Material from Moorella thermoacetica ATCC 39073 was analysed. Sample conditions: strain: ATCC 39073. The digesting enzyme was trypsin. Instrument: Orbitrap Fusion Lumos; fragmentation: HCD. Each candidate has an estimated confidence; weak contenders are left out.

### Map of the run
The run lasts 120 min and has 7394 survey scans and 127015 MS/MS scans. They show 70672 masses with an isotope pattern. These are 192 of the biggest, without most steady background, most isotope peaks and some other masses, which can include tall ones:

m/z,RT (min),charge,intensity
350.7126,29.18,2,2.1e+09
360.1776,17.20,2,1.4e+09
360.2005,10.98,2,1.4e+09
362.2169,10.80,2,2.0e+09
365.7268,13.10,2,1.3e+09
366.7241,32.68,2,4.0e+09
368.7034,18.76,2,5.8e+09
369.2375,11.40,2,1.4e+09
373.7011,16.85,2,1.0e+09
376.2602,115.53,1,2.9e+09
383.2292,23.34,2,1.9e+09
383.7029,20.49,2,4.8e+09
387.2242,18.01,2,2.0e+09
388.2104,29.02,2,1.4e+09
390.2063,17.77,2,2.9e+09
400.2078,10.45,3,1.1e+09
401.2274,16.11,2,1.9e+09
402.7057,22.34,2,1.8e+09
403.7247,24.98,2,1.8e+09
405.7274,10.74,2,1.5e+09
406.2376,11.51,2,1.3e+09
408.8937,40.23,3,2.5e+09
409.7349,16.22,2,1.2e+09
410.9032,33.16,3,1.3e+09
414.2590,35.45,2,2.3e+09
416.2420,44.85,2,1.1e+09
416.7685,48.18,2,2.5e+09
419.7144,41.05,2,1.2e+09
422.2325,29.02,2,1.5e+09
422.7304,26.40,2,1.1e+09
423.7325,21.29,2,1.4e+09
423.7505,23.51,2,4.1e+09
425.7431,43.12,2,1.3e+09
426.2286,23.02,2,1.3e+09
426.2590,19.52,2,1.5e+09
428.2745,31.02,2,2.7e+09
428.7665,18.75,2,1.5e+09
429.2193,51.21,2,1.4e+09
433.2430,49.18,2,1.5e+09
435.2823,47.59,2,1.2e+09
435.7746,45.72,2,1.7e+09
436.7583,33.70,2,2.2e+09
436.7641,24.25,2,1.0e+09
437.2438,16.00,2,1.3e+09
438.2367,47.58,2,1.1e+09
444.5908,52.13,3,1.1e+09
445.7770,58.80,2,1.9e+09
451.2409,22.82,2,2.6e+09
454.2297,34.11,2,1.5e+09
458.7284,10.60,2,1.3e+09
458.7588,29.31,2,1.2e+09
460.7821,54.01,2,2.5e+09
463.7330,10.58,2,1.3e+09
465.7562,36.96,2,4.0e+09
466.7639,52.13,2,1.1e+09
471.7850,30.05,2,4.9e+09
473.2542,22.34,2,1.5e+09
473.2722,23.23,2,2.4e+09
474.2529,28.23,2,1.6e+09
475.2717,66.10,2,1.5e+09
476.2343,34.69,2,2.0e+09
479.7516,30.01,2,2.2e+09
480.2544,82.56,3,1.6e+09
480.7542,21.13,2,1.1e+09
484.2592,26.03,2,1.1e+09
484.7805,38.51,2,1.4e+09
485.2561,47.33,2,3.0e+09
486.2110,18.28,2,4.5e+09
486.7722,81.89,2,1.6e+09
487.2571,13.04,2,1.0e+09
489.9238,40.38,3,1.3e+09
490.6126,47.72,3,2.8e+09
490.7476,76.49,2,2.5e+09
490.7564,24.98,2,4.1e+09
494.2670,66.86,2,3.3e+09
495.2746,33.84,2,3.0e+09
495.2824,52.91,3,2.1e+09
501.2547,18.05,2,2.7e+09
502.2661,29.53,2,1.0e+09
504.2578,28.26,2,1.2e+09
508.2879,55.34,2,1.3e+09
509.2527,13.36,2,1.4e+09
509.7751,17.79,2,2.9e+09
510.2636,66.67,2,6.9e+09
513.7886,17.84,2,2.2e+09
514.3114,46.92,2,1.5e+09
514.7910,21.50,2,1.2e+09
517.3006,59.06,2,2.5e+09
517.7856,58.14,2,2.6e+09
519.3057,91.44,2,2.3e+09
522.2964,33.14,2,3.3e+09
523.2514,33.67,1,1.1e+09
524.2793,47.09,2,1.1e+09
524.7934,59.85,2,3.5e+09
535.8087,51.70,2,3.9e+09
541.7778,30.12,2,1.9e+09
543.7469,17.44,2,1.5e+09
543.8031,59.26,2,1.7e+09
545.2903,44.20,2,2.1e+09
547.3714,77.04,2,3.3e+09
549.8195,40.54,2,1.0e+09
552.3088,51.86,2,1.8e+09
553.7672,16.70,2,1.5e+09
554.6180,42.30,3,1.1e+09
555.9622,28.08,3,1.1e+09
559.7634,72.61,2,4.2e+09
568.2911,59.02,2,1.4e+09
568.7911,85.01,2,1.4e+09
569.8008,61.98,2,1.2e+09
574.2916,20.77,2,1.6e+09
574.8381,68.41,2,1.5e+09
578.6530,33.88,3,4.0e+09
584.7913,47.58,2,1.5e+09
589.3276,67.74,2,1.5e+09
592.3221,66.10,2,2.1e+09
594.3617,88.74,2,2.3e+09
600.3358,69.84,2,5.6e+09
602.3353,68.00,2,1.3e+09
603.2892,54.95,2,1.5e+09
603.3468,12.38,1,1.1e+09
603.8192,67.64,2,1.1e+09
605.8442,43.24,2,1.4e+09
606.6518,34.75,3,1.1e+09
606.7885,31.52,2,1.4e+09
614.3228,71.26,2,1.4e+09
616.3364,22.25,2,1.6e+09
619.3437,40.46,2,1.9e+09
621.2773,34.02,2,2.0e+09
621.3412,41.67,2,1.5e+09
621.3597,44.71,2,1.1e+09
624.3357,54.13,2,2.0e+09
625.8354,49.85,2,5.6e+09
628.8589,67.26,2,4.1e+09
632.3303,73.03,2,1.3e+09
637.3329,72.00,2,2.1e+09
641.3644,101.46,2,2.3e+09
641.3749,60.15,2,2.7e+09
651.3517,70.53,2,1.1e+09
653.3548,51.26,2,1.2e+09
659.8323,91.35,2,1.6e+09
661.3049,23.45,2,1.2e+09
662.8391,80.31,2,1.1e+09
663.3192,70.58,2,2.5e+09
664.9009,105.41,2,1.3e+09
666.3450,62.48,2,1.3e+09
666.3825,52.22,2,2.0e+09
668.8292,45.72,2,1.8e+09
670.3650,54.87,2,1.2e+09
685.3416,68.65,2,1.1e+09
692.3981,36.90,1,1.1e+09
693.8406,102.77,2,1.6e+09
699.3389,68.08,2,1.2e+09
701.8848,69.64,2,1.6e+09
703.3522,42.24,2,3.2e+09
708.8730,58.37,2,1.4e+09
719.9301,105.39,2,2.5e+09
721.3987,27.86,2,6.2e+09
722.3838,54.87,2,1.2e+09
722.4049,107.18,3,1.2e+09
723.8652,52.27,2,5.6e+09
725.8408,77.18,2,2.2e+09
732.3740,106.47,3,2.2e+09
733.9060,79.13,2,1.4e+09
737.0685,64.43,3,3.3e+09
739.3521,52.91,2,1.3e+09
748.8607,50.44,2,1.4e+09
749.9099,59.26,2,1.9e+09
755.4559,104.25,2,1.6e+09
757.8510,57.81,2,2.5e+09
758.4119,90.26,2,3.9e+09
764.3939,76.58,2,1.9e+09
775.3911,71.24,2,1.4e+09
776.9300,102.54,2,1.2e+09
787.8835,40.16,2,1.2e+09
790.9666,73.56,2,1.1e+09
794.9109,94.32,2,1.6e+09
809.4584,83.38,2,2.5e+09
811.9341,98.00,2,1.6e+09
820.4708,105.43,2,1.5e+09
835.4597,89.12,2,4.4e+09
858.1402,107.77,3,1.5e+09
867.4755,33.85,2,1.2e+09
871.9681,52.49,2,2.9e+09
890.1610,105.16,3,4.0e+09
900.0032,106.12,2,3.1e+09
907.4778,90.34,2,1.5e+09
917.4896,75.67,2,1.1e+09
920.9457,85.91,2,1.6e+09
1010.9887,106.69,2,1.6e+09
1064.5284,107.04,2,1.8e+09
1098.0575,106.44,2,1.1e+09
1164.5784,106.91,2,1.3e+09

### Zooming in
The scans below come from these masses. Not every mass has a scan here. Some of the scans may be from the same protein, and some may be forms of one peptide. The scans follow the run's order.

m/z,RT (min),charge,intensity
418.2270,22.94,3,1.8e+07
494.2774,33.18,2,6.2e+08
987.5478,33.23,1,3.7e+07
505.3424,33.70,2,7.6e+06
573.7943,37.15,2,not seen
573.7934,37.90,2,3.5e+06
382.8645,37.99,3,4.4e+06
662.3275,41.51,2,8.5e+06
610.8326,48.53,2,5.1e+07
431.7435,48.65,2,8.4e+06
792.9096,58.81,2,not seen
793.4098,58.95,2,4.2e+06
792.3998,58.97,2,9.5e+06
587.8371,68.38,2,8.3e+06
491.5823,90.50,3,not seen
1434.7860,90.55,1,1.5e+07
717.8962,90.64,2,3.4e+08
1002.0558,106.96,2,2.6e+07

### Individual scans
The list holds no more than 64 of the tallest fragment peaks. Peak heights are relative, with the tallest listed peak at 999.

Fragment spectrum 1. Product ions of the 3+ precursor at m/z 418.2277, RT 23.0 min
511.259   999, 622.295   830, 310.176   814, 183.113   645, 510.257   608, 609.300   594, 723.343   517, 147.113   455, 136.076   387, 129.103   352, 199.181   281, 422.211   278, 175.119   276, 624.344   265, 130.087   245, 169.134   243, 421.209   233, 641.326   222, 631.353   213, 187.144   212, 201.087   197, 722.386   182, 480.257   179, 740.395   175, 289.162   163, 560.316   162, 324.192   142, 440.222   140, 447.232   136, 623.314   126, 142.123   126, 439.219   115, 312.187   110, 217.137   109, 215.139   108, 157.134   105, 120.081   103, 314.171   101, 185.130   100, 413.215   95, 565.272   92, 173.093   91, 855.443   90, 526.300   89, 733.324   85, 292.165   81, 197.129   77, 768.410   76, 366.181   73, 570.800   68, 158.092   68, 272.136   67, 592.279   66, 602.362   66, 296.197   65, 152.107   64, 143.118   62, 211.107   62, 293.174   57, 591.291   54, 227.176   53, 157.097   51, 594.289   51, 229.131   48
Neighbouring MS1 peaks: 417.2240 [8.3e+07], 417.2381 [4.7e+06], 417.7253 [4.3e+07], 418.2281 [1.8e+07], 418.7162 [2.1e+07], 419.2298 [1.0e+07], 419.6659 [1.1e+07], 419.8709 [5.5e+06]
Best match: LGGGISHAIGTGGR
P(correct): 0.90
Alternatives: none
Source protein: FdrA (Moth_2122, Q2RGM5)
Annotated peaks: 143.118 [a(2)] | 158.092 [y(1)-NH3] | 175.119 [y(1)] | 272.136 [y(3)-NH3] | 289.162 [y(3)] | 447.232 [y(5)] | 560.316 [y(6)] | 631.353 [y(7)] | 768.410 [y(8)] | 855.443 [y(9)]

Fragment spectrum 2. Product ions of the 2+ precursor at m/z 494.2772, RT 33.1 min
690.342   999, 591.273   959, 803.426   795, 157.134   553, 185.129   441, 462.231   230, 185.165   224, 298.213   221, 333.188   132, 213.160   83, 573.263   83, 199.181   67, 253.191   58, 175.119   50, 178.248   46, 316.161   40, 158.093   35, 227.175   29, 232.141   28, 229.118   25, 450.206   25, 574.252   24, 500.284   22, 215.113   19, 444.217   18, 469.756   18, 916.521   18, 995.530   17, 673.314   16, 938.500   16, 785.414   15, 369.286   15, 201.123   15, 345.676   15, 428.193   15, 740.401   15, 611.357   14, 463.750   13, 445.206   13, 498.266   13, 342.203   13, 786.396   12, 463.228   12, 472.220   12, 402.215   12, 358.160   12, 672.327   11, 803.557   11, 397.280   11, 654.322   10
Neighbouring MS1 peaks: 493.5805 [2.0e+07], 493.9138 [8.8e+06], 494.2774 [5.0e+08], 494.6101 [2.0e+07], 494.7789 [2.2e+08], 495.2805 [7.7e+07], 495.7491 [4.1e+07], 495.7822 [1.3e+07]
Best match: ALLVEETGR
P(correct): 0.99
Alternatives: none
Source protein: Xylulose kinase (xylB, Q2RGW8)
Annotated peaks: 157.134 [a(2)] | 158.093 [y(1)-NH3] | 175.119 [y(1)] | 185.129 [b(2)] | 185.165 [int LV-CO] | 199.181 [int LL-CO] | 201.123 [int VE-CO] | 213.160 [int LV] | 215.113 [y(2)-NH3] | 227.175 [int LL] | 229.118 [int VE] | 232.141 [y(2)] | 298.213 [b(3)] | 316.161 [y(3)-NH3] | 333.188 [y(3)] | 342.203 [int LVE] | 345.676 [y(6)++] | 358.160 [int VEE] | 369.286 [a(4)] | 397.280 [b(4)] | 402.215 [y(7)++] | 444.217 [y(4)-H2O] | 445.206 [y(4)-NH3] | 462.231 [y(4)] | 573.263 [y(5)-H2O] | 574.252 [y(5)-NH3] | 591.273 [y(5)] | 672.327 [y(6)-H2O] | 673.314 [y(6)-NH3] | 690.342 [y(6)] | 785.414 [y(7)-H2O] | 786.396 [y(7)-NH3] | 803.426 [y(7)]

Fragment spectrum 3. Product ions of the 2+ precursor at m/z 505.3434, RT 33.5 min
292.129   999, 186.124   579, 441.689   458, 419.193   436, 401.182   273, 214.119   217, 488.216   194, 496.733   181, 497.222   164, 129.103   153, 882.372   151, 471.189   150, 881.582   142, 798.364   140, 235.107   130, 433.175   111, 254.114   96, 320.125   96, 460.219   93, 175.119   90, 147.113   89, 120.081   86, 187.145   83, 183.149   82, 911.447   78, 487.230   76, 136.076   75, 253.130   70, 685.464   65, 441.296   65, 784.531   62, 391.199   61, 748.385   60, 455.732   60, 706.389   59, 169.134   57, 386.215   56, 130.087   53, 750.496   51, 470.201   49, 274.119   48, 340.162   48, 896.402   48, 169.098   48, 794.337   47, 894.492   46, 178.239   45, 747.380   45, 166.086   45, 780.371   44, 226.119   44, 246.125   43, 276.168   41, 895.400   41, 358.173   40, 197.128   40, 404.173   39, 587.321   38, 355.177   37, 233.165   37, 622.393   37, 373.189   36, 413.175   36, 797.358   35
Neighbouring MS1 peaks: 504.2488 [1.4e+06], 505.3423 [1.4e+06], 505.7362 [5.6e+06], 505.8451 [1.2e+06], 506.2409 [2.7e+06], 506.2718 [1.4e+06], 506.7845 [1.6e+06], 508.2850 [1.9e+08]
Best match: KPVVVNLLK
P(correct): 0.90
Alternatives: none
Source protein: FdrA (Moth_2122, Q2RGM5)
Annotated peaks: 129.103 [y(1)-H2O] | 130.087 [y(1)-NH3] | 147.113 [y(1)] | 441.296 [y(8)++] | 685.464 [y(6)] | 750.496 [b(7)] | 784.531 [y(7)] | 881.582 [y(8)]

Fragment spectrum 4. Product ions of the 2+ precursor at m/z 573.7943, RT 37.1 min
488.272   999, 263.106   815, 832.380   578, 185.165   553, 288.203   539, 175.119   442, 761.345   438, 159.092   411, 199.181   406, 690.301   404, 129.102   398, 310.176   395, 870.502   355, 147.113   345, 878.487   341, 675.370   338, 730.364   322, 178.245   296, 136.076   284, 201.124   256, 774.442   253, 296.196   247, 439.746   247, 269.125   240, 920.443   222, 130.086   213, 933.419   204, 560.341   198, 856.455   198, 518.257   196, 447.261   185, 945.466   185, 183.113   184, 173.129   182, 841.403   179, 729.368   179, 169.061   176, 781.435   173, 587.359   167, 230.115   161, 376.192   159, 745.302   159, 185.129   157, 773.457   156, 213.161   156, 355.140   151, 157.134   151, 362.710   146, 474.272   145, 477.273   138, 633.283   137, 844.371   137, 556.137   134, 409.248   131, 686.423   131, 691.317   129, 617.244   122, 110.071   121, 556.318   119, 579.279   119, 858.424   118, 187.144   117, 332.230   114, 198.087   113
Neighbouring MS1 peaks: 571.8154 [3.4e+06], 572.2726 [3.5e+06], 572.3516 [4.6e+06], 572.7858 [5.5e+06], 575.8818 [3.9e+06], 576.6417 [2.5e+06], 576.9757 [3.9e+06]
Best match: EGWVDLDGKK
P(correct): 0.90
Alternatives: none
Source protein: Uncharacterized protein (Moth_0695, Q2RKM5)
Annotated peaks: 129.102 [y(1)-H2O] | 130.086 [y(1)-NH3] | 147.113 [y(1)] | 159.092 [W immonium] | 169.061 [b(2)-H2O] | 332.230 [y(3)] | 355.140 [b(3)-H2O] | 447.261 [y(4)] | 560.341 [y(5)] | 675.370 [y(6)] | 774.442 [y(7)]

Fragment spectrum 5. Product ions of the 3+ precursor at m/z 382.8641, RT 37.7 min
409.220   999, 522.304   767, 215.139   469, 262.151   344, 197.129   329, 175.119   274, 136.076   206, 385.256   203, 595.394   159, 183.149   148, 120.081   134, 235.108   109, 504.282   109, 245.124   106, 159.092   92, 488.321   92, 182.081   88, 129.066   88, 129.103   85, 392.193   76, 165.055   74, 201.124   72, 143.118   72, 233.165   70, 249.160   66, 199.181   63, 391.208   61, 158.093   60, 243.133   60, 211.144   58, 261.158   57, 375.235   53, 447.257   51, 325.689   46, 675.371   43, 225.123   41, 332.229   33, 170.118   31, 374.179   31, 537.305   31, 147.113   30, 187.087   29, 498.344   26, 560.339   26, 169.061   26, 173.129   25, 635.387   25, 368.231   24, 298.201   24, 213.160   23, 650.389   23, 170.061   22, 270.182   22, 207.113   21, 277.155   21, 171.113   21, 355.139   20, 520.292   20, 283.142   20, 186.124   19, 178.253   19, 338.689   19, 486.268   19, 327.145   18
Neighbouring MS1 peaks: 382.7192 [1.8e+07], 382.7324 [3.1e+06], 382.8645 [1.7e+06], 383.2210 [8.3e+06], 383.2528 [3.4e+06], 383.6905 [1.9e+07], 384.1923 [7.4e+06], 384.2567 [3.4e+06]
The same neutral mass as scan 4, in a different charge state. The peaks in common include that scan's y(1), y(3), y(4), y(5) and y(6).
Best match: EGWVDLDGKK
P(correct): 0.90
Alternatives: none
Source protein: Uncharacterized protein (Moth_0695, Q2RKM5)
Annotated peaks: 129.103 [y(1)-H2O] | 147.113 [y(1)] | 159.092 [W immonium] | 169.061 [b(2)-H2O] | 332.229 [y(3)] | 355.139 [b(3)-H2O] | 447.257 [y(4)] | 560.339 [y(5)] | 675.371 [y(6)]

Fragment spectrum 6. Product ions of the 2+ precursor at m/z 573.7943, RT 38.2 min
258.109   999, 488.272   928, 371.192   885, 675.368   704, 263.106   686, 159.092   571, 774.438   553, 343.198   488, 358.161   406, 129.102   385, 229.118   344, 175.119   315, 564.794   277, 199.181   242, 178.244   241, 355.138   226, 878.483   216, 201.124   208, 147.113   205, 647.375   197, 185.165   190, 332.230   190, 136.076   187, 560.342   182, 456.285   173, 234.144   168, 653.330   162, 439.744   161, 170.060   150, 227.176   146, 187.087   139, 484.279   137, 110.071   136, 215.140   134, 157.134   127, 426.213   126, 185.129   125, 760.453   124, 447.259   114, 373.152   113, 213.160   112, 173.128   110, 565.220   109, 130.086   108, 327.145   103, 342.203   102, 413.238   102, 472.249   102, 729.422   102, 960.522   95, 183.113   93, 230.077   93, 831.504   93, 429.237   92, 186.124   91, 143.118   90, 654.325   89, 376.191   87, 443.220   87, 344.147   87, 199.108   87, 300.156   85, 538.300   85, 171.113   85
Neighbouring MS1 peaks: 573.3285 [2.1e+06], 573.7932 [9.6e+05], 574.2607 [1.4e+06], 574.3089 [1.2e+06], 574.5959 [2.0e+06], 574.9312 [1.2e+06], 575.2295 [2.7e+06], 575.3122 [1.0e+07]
Same precursor as scan 4. The peaks in common include scan 4's y(1), y(3), y(4), y(5), y(6) and y(7).
Best match: EGWVDLDGKK
P(correct): 0.99
Alternatives: none
Source protein: Uncharacterized protein (Moth_0695, Q2RKM5)
Annotated peaks: 129.102 [y(1)-H2O] | 130.086 [y(1)-NH3] | 147.113 [y(1)] | 159.092 [W immonium] | 332.230 [y(3)] | 344.147 [int DLD] | 355.138 [b(3)-H2O] | 373.152 [b(3)] | 447.259 [y(4)] | 472.249 [y(8)-NH3++] | 560.342 [y(5)] | 564.794 [precursor-H2O++] | 675.368 [y(6)] | 774.438 [y(7)] | 960.522 [y(8)]

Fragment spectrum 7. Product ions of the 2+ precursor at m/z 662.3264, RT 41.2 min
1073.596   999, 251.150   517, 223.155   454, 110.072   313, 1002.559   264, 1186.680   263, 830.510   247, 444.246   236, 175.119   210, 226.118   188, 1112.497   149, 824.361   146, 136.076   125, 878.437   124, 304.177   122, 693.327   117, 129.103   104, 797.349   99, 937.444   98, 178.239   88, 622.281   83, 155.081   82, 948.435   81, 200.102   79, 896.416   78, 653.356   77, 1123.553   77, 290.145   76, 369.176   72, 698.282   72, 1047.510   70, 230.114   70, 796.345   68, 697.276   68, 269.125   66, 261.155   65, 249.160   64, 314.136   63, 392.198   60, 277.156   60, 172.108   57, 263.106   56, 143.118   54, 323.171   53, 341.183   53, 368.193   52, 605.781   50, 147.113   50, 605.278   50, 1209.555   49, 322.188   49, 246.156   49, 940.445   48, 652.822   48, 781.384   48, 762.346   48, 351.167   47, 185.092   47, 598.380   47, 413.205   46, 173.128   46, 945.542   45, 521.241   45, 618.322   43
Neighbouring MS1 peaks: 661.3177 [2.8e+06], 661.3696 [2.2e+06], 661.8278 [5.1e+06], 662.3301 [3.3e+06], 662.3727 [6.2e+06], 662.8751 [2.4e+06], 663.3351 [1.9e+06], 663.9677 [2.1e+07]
Best match: QASVIMATEMNK at M+1
P(correct): 0.90
Alternatives: none
Source protein: FdrA (Moth_2122, Q2RGM5)
Annotated peaks: 129.103 [y(1)-H2O] | 147.113 [y(1)] | 172.108 [a(2)] | 200.102 [b(2)] | 261.155 [y(2)] | 269.125 [b(3)-H2O] | 368.193 [b(4)-H2O] | 369.176 [b(4)-NH3] | 392.198 [y(3)] | 521.241 [y(4)] | 622.281 [y(5)] | 652.822 [precursor-H2O++] | 693.327 [y(6)] | 824.361 [y(7)] | 937.444 [y(8)] | 1123.553 [y(10)]

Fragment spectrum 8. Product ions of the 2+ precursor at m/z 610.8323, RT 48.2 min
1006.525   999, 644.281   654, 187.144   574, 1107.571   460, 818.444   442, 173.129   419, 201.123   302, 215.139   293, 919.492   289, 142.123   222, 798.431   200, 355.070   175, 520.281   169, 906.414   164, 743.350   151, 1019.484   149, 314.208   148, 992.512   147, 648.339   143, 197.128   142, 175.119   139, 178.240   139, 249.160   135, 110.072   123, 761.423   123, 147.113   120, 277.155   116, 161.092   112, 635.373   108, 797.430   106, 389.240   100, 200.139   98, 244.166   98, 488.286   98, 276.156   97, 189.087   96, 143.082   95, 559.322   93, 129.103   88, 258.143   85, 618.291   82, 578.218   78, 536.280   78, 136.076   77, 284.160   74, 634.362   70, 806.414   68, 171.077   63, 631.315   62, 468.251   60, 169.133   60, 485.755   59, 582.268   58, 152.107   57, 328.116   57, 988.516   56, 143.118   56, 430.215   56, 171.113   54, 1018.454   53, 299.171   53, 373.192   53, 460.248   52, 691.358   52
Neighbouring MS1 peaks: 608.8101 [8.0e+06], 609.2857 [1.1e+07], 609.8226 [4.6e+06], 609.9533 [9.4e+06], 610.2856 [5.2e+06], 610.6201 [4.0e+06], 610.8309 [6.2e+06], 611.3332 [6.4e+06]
Best match: ITSTGLQMIEK
P(correct): 0.99
Alternatives: none
Source protein: Uncharacterized protein (Moth_0695, Q2RKM5)
Annotated peaks: 129.103 [y(1)-H2O] | 143.118 [int GL-CO] | 147.113 [y(1)] | 161.092 [int TS-CO] | 171.077 [int TS-H2O] | 171.113 [int GL] | 187.144 [a(2)] | 189.087 [int TS] | 197.128 [b(2)-H2O] | 215.139 [b(2)] | 258.143 [y(2)-H2O] | 276.156 [y(2)] | 284.160 [b(3)-H2O] | 299.171 [int GLQ] | 373.192 [int LQM] | 389.240 [y(3)] | 430.215 [int GLQM] | 520.281 [y(4)] | 631.315 [y(5)-NH3] | 648.339 [y(5)] | 761.423 [y(6)] | 818.444 [y(7)] | 919.492 [y(8)] | 988.516 [y(9)-H2O] | 1006.525 [y(9)] | 1107.571 [y(10)]

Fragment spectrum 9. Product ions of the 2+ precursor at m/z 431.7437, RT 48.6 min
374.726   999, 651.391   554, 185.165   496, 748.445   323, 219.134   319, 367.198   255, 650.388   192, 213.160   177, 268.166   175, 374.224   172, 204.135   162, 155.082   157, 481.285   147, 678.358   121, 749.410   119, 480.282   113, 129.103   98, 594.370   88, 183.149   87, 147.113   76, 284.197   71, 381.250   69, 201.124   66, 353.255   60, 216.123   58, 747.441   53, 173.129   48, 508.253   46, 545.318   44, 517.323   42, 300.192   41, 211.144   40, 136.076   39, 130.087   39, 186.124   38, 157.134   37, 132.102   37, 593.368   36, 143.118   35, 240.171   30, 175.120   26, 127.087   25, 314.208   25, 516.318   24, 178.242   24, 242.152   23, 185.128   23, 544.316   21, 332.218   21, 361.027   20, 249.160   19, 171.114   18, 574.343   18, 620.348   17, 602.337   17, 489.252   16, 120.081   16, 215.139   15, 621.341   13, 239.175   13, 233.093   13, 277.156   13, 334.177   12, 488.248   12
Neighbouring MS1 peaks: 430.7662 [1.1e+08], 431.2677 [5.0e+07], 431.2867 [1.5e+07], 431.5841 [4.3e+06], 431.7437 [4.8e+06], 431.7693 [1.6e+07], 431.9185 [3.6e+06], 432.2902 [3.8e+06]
Best match: IAM(+15.99)KLDR
P(correct): 0.50
Alternatives: none
Source protein: Phosphopentomutase (deoB, A0AAC9HJH2, Neomoorella thermoacetica), if the peptide is right
Annotated peaks: 157.134 [a(2)] | 175.120 [y(1)] | 185.128 [b(2)] | 678.358 [y(5)] | 749.410 [y(6)]
Likely interfering peptide: LPGIIYGK/2 at m/z 430.77, with 147.113 [y(1)] | 204.135 [y(2)] | 211.144 [b(2)] | 268.166 [b(3)] | 367.198 [y(3)] | 381.250 [b(4)] | 480.282 [y(4)] | 593.368 [y(5)] | 650.388 [y(6)] | 747.441 [y(7)]

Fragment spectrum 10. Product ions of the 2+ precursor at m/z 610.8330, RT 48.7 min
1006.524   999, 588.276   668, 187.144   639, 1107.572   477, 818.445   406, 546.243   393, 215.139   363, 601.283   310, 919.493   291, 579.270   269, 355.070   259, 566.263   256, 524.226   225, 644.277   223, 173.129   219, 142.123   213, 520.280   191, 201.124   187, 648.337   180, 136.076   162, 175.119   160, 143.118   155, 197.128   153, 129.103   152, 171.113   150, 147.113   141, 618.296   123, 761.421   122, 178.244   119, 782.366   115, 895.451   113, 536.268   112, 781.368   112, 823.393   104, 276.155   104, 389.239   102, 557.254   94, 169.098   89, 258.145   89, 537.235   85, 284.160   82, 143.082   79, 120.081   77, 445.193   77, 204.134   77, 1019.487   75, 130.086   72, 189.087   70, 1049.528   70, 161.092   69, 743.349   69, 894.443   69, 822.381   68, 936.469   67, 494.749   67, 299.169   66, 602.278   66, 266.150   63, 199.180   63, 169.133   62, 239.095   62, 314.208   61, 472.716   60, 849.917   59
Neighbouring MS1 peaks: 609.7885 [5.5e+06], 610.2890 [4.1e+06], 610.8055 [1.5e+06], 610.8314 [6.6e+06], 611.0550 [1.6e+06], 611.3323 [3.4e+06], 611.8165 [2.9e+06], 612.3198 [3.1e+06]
Same precursor as scan 8. The peaks in common include that scan's y(3), y(4), y(5), y(6), y(7), y(8), y(9) and y(10).
Best match: ITSTGLQMIEK
P(correct): 0.99
Alternatives: none
Source protein: Uncharacterized protein (Moth_0695, Q2RKM5)
Annotated peaks: 129.103 [y(1)-H2O] | 130.086 [y(1)-NH3] | 143.118 [int GL-CO] | 147.113 [y(1)] | 161.092 [int TS-CO] | 171.113 [int GL] | 187.144 [a(2)] | 189.087 [int TS] | 197.128 [b(2)-H2O] | 215.139 [b(2)] | 258.145 [y(2)-H2O] | 276.155 [y(2)] | 284.160 [b(3)-H2O] | 299.169 [int GLQ] | 389.239 [y(3)] | 520.280 [y(4)] | 648.337 [y(5)] | 761.421 [y(6)] | 818.445 [y(7)] | 919.493 [y(8)] | 1006.524 [y(9)] | 1107.572 [y(10)]

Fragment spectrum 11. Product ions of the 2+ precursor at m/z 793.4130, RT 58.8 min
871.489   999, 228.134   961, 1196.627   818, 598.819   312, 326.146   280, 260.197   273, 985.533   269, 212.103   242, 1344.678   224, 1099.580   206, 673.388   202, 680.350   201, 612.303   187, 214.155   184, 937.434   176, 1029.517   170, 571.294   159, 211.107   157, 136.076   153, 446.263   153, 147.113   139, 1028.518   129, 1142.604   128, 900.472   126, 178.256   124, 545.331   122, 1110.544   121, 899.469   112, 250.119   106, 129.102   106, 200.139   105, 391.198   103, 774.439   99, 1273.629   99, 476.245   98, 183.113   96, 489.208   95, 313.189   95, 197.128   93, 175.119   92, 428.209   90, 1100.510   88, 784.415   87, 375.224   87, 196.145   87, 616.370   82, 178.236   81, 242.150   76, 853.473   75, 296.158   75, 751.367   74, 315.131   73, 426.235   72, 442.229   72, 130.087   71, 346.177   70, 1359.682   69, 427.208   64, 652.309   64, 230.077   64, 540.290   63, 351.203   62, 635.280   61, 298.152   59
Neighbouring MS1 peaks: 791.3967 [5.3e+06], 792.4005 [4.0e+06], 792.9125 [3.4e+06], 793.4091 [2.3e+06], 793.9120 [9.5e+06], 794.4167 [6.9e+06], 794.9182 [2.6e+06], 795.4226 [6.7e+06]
Best match: QIAMLESQLGPNQR at M+1
P(correct): 0.85
Alternatives: none
Source protein: FdrA (Moth_2122, Q2RGM5)
Annotated peaks: 175.119 [y(1)] | 214.155 [a(2)] | 242.150 [b(2)] | 296.158 [b(3)-NH3] | 313.189 [b(3)] | 427.208 [b(4)-NH3] | 540.290 [b(5)-NH3] | 571.294 [y(5)] | 899.469 [y(8)] | 900.472 [y(8) isotope] | 1028.518 [y(9)] | 1029.517 [y(9) isotope]

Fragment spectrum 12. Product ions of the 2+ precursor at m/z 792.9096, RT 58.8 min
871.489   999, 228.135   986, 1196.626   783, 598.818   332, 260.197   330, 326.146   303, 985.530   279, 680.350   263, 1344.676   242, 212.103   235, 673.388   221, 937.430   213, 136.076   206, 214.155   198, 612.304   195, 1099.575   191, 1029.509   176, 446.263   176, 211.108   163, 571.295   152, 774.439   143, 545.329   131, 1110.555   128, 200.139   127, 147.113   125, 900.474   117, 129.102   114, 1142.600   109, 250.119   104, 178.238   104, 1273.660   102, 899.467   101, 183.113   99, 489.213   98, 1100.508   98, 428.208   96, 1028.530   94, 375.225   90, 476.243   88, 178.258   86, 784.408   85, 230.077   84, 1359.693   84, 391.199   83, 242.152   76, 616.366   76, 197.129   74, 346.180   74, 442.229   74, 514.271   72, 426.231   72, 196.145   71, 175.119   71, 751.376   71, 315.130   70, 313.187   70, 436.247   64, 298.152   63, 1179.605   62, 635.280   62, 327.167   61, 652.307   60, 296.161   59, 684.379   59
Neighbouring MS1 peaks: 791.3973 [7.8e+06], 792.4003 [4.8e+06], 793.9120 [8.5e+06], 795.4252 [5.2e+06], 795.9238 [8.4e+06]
Best match: QIAMLESQLGPNQR
P(correct): 0.90
Alternatives: none
Source protein: FdrA (Moth_2122, Q2RGM5)
Annotated peaks: 175.119 [y(1)] | 214.155 [a(2)] | 242.152 [b(2)] | 296.161 [b(3)-NH3] | 313.187 [b(3)] | 514.271 [y(4)] | 571.295 [y(5)] | 684.379 [y(6)] | 784.408 [precursor-NH3++] | 899.467 [y(8)]

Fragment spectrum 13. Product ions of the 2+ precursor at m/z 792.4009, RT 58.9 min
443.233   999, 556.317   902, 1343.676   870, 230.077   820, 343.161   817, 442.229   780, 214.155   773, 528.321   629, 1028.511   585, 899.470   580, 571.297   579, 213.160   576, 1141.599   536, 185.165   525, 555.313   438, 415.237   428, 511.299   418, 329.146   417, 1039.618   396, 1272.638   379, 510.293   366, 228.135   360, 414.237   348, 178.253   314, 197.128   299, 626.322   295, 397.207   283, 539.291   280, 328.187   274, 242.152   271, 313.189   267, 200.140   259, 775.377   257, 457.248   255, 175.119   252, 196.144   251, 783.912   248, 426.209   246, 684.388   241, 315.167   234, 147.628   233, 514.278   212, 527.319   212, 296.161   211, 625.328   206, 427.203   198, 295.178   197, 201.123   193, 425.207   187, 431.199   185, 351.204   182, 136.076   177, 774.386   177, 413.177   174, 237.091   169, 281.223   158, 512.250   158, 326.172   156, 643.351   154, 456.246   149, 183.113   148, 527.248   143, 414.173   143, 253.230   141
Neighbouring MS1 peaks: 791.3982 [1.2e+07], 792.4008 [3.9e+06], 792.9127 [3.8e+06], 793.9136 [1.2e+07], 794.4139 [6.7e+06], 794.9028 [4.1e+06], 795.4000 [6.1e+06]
Compared with scan 12, this peptide measures about 1.02 Da lighter. Shared peaks include that scan's y(1), y(4), y(5), y(6) and y(8).
Best match: (-17.03)-QIAM(+15.99)LESQLGPNQR
P(correct): 0.90
Alternatives: none
Source protein: FdrA (Moth_2122, Q2RGM5)
Annotated peaks: 175.119 [y(1)] | 197.128 [a(2)] | 296.161 [b(3)] | 514.278 [y(4)] | 571.297 [y(5)] | 684.388 [y(6)] | 899.470 [y(8)] | 1028.511 [y(9)] | 1141.599 [y(10)]

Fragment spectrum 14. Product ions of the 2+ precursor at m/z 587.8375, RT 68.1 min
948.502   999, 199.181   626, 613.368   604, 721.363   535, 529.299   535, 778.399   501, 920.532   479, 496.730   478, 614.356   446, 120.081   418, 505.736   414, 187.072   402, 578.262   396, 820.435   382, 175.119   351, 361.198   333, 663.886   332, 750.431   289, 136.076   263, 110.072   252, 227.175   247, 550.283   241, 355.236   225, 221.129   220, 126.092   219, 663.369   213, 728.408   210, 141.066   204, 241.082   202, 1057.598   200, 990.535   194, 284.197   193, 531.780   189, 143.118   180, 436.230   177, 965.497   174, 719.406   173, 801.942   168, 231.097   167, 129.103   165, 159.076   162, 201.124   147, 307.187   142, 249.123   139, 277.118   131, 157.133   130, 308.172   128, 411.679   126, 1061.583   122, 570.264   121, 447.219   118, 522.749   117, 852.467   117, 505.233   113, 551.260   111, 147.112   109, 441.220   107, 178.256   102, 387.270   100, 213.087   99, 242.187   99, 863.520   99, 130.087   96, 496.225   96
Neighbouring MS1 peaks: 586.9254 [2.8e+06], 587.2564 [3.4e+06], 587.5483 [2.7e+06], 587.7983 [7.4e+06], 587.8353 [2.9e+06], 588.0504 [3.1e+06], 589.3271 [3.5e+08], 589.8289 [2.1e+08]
Best match: LLGIDIGTSGTK
P(correct): 0.99
Alternatives: none
Source protein: Xylulose kinase (xylB, Q2RGW8)
Annotated peaks: 129.103 [y(1)-H2O] | 130.087 [y(1)-NH3] | 147.112 [y(1)] | 199.181 [a(2)] | 227.175 [b(2)] | 284.197 [b(3)] | 550.283 [y(6)] | 663.369 [y(7)] | 778.399 [y(8)] | 948.502 [y(10)] | 1061.583 [y(11)]

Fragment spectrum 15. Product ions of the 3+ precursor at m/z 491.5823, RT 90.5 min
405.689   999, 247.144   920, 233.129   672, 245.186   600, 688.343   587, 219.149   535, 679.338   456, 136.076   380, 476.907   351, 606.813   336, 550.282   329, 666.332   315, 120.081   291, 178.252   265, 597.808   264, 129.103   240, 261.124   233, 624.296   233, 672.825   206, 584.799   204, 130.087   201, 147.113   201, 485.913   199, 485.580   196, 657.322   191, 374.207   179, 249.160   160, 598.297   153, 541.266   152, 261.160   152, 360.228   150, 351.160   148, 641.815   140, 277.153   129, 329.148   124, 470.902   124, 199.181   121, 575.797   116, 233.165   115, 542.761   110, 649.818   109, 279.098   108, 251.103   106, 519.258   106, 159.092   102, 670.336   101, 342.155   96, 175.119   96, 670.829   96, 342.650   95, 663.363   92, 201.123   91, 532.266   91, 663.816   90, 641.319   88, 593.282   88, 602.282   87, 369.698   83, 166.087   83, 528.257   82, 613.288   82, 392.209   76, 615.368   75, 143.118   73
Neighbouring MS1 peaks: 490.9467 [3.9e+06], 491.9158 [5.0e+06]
Relative to scan 14, this peptide measures about 298.06 Da heavier. Recurring here: scan 14's y(1), y(6) and y(7).
Best match: PYLLGIDIGTSGTK + a calcium ion in place of two protons (+37.947 Da) (site open)
P(correct): 0.90
Alternatives: none
Source protein: Xylulose kinase (xylB, Q2RGW8)
Annotated peaks: 129.103 [y(1)-H2O] | 130.087 [y(1)-NH3] | 136.076 [Y immonium] | 147.113 [y(1)] | 233.129 [a(2)] | 261.124 [b(2)] | 374.207 [b(3)] | 392.209 [y(4)] | 485.580 [precursor-H2O+++] | 485.913 [precursor-NH3+++] | 532.266 [y(6)-H2O] | 541.266 [y(11)-H2O++] | 550.282 [y(6)] | 597.808 [y(12)-H2O++] | 598.297 [y(12)-NH3++] | 606.813 [y(12)++] | 663.363 [y(7)] | 679.338 [y(13)-H2O++] | 688.343 [y(13)++]

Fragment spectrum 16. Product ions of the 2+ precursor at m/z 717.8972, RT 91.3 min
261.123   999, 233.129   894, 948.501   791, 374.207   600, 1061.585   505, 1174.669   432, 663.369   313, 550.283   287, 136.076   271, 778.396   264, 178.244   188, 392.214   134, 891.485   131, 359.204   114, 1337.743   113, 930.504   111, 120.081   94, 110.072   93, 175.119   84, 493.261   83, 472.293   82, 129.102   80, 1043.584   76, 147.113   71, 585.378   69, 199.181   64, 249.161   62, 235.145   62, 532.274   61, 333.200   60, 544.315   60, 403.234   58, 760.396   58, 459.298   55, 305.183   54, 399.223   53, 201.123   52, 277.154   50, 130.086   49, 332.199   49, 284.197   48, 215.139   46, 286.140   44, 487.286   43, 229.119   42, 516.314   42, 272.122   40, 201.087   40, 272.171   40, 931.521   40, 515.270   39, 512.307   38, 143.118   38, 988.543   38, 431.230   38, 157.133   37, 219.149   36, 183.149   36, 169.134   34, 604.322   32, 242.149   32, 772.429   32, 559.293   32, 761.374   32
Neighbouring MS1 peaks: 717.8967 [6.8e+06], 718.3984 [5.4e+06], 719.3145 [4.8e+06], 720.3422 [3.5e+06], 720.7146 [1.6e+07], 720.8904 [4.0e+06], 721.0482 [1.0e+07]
Relative to scan 15, this peptide measures about 37.95 Da lighter. Recurring here: scan 15's b(2), b(3), y(1), y(4), y(6) and y(7).
Best match: PYLLGIDIGTSGTK
P(correct): 0.99
Alternatives: none
Source protein: Xylulose kinase (xylB, Q2RGW8)
Annotated peaks: 129.102 [y(1)-H2O] | 130.086 [y(1)-NH3] | 136.076 [Y immonium] | 147.113 [y(1)] | 201.123 [int ID-CO] | 229.119 [int ID] | 233.129 [a(2)] | 249.161 [int YL-CO] | 261.123 [b(2)] | 277.154 [int YL] | 284.197 [int LLG] | 286.140 [int GID] | 305.183 [y(3)] | 374.207 [b(3)] | 392.214 [y(4)] | 399.223 [int LGID] | 493.261 [y(5)] | 532.274 [y(6)-H2O] | 544.315 [b(5)] | 550.283 [y(6)] | 663.369 [y(7)] | 761.374 [y(8)-NH3] | 772.429 [b(7)] | 778.396 [y(8)] | 891.485 [y(9)] | 948.501 [y(10)] | 1043.584 [b(10)] | 1061.585 [y(11)] | 1174.669 [y(12)] | 1337.743 [y(13)]

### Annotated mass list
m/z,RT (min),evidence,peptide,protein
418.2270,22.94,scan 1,LGGGISHAIGTGGR,FdrA (Q2RGM5)
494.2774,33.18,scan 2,ALLVEETGR,xylB
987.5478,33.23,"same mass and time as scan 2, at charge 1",ALLVEETGR,xylB
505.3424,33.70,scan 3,KPVVVNLLK,FdrA (Q2RGM5)
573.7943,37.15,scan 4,EGWVDLDGKK,Uncharacterized protein (Q2RKM5)
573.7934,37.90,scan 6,EGWVDLDGKK,Uncharacterized protein (Q2RKM5)
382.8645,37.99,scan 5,EGWVDLDGKK,Uncharacterized protein (Q2RKM5)
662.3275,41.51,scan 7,QASVIMATEMNK at M+1,FdrA (Q2RGM5)
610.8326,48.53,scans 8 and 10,ITSTGLQMIEK,Uncharacterized protein (Q2RKM5)
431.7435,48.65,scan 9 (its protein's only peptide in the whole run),IAM(+15.99)KLDR (uncertain),"deoB, if the peptide is right (rests on one peptide)"
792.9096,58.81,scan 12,QIAMLESQLGPNQR,FdrA (Q2RGM5)
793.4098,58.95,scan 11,QIAMLESQLGPNQR at M+1,FdrA (Q2RGM5)
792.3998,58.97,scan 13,(-17.03)-QIAM(+15.99)LESQLGPNQR,FdrA (Q2RGM5)
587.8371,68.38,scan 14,LLGIDIGTSGTK,xylB
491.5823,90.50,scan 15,PYLLGIDIGTSGTK + a calcium ion in place of two protons (+37.947 Da) (site open),xylB
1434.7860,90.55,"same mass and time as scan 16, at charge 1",PYLLGIDIGTSGTK,xylB
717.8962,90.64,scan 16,PYLLGIDIGTSGTK,xylB
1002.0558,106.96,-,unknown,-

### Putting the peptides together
- Scans 1, 3, 7, 11, 12 and 13: 4 peptides of FdrA (Moth_2122, Q2RGM5). These scans cover residues 33-44, 214-227, 278-286 and 333-346 of its 520 residues.
- Scans 2, 14, 15 and 16: 3 peptides of Xylulose kinase (xylB, Q2RGW8). These scans cover residues 2-24 of its 509 residues.
- Scans 4, 5, 6, 8 and 10: 2 peptides of Uncharacterized protein (Moth_0695, Q2RKM5). These scans cover residues 157-166 and 169-179 of its 182 residues.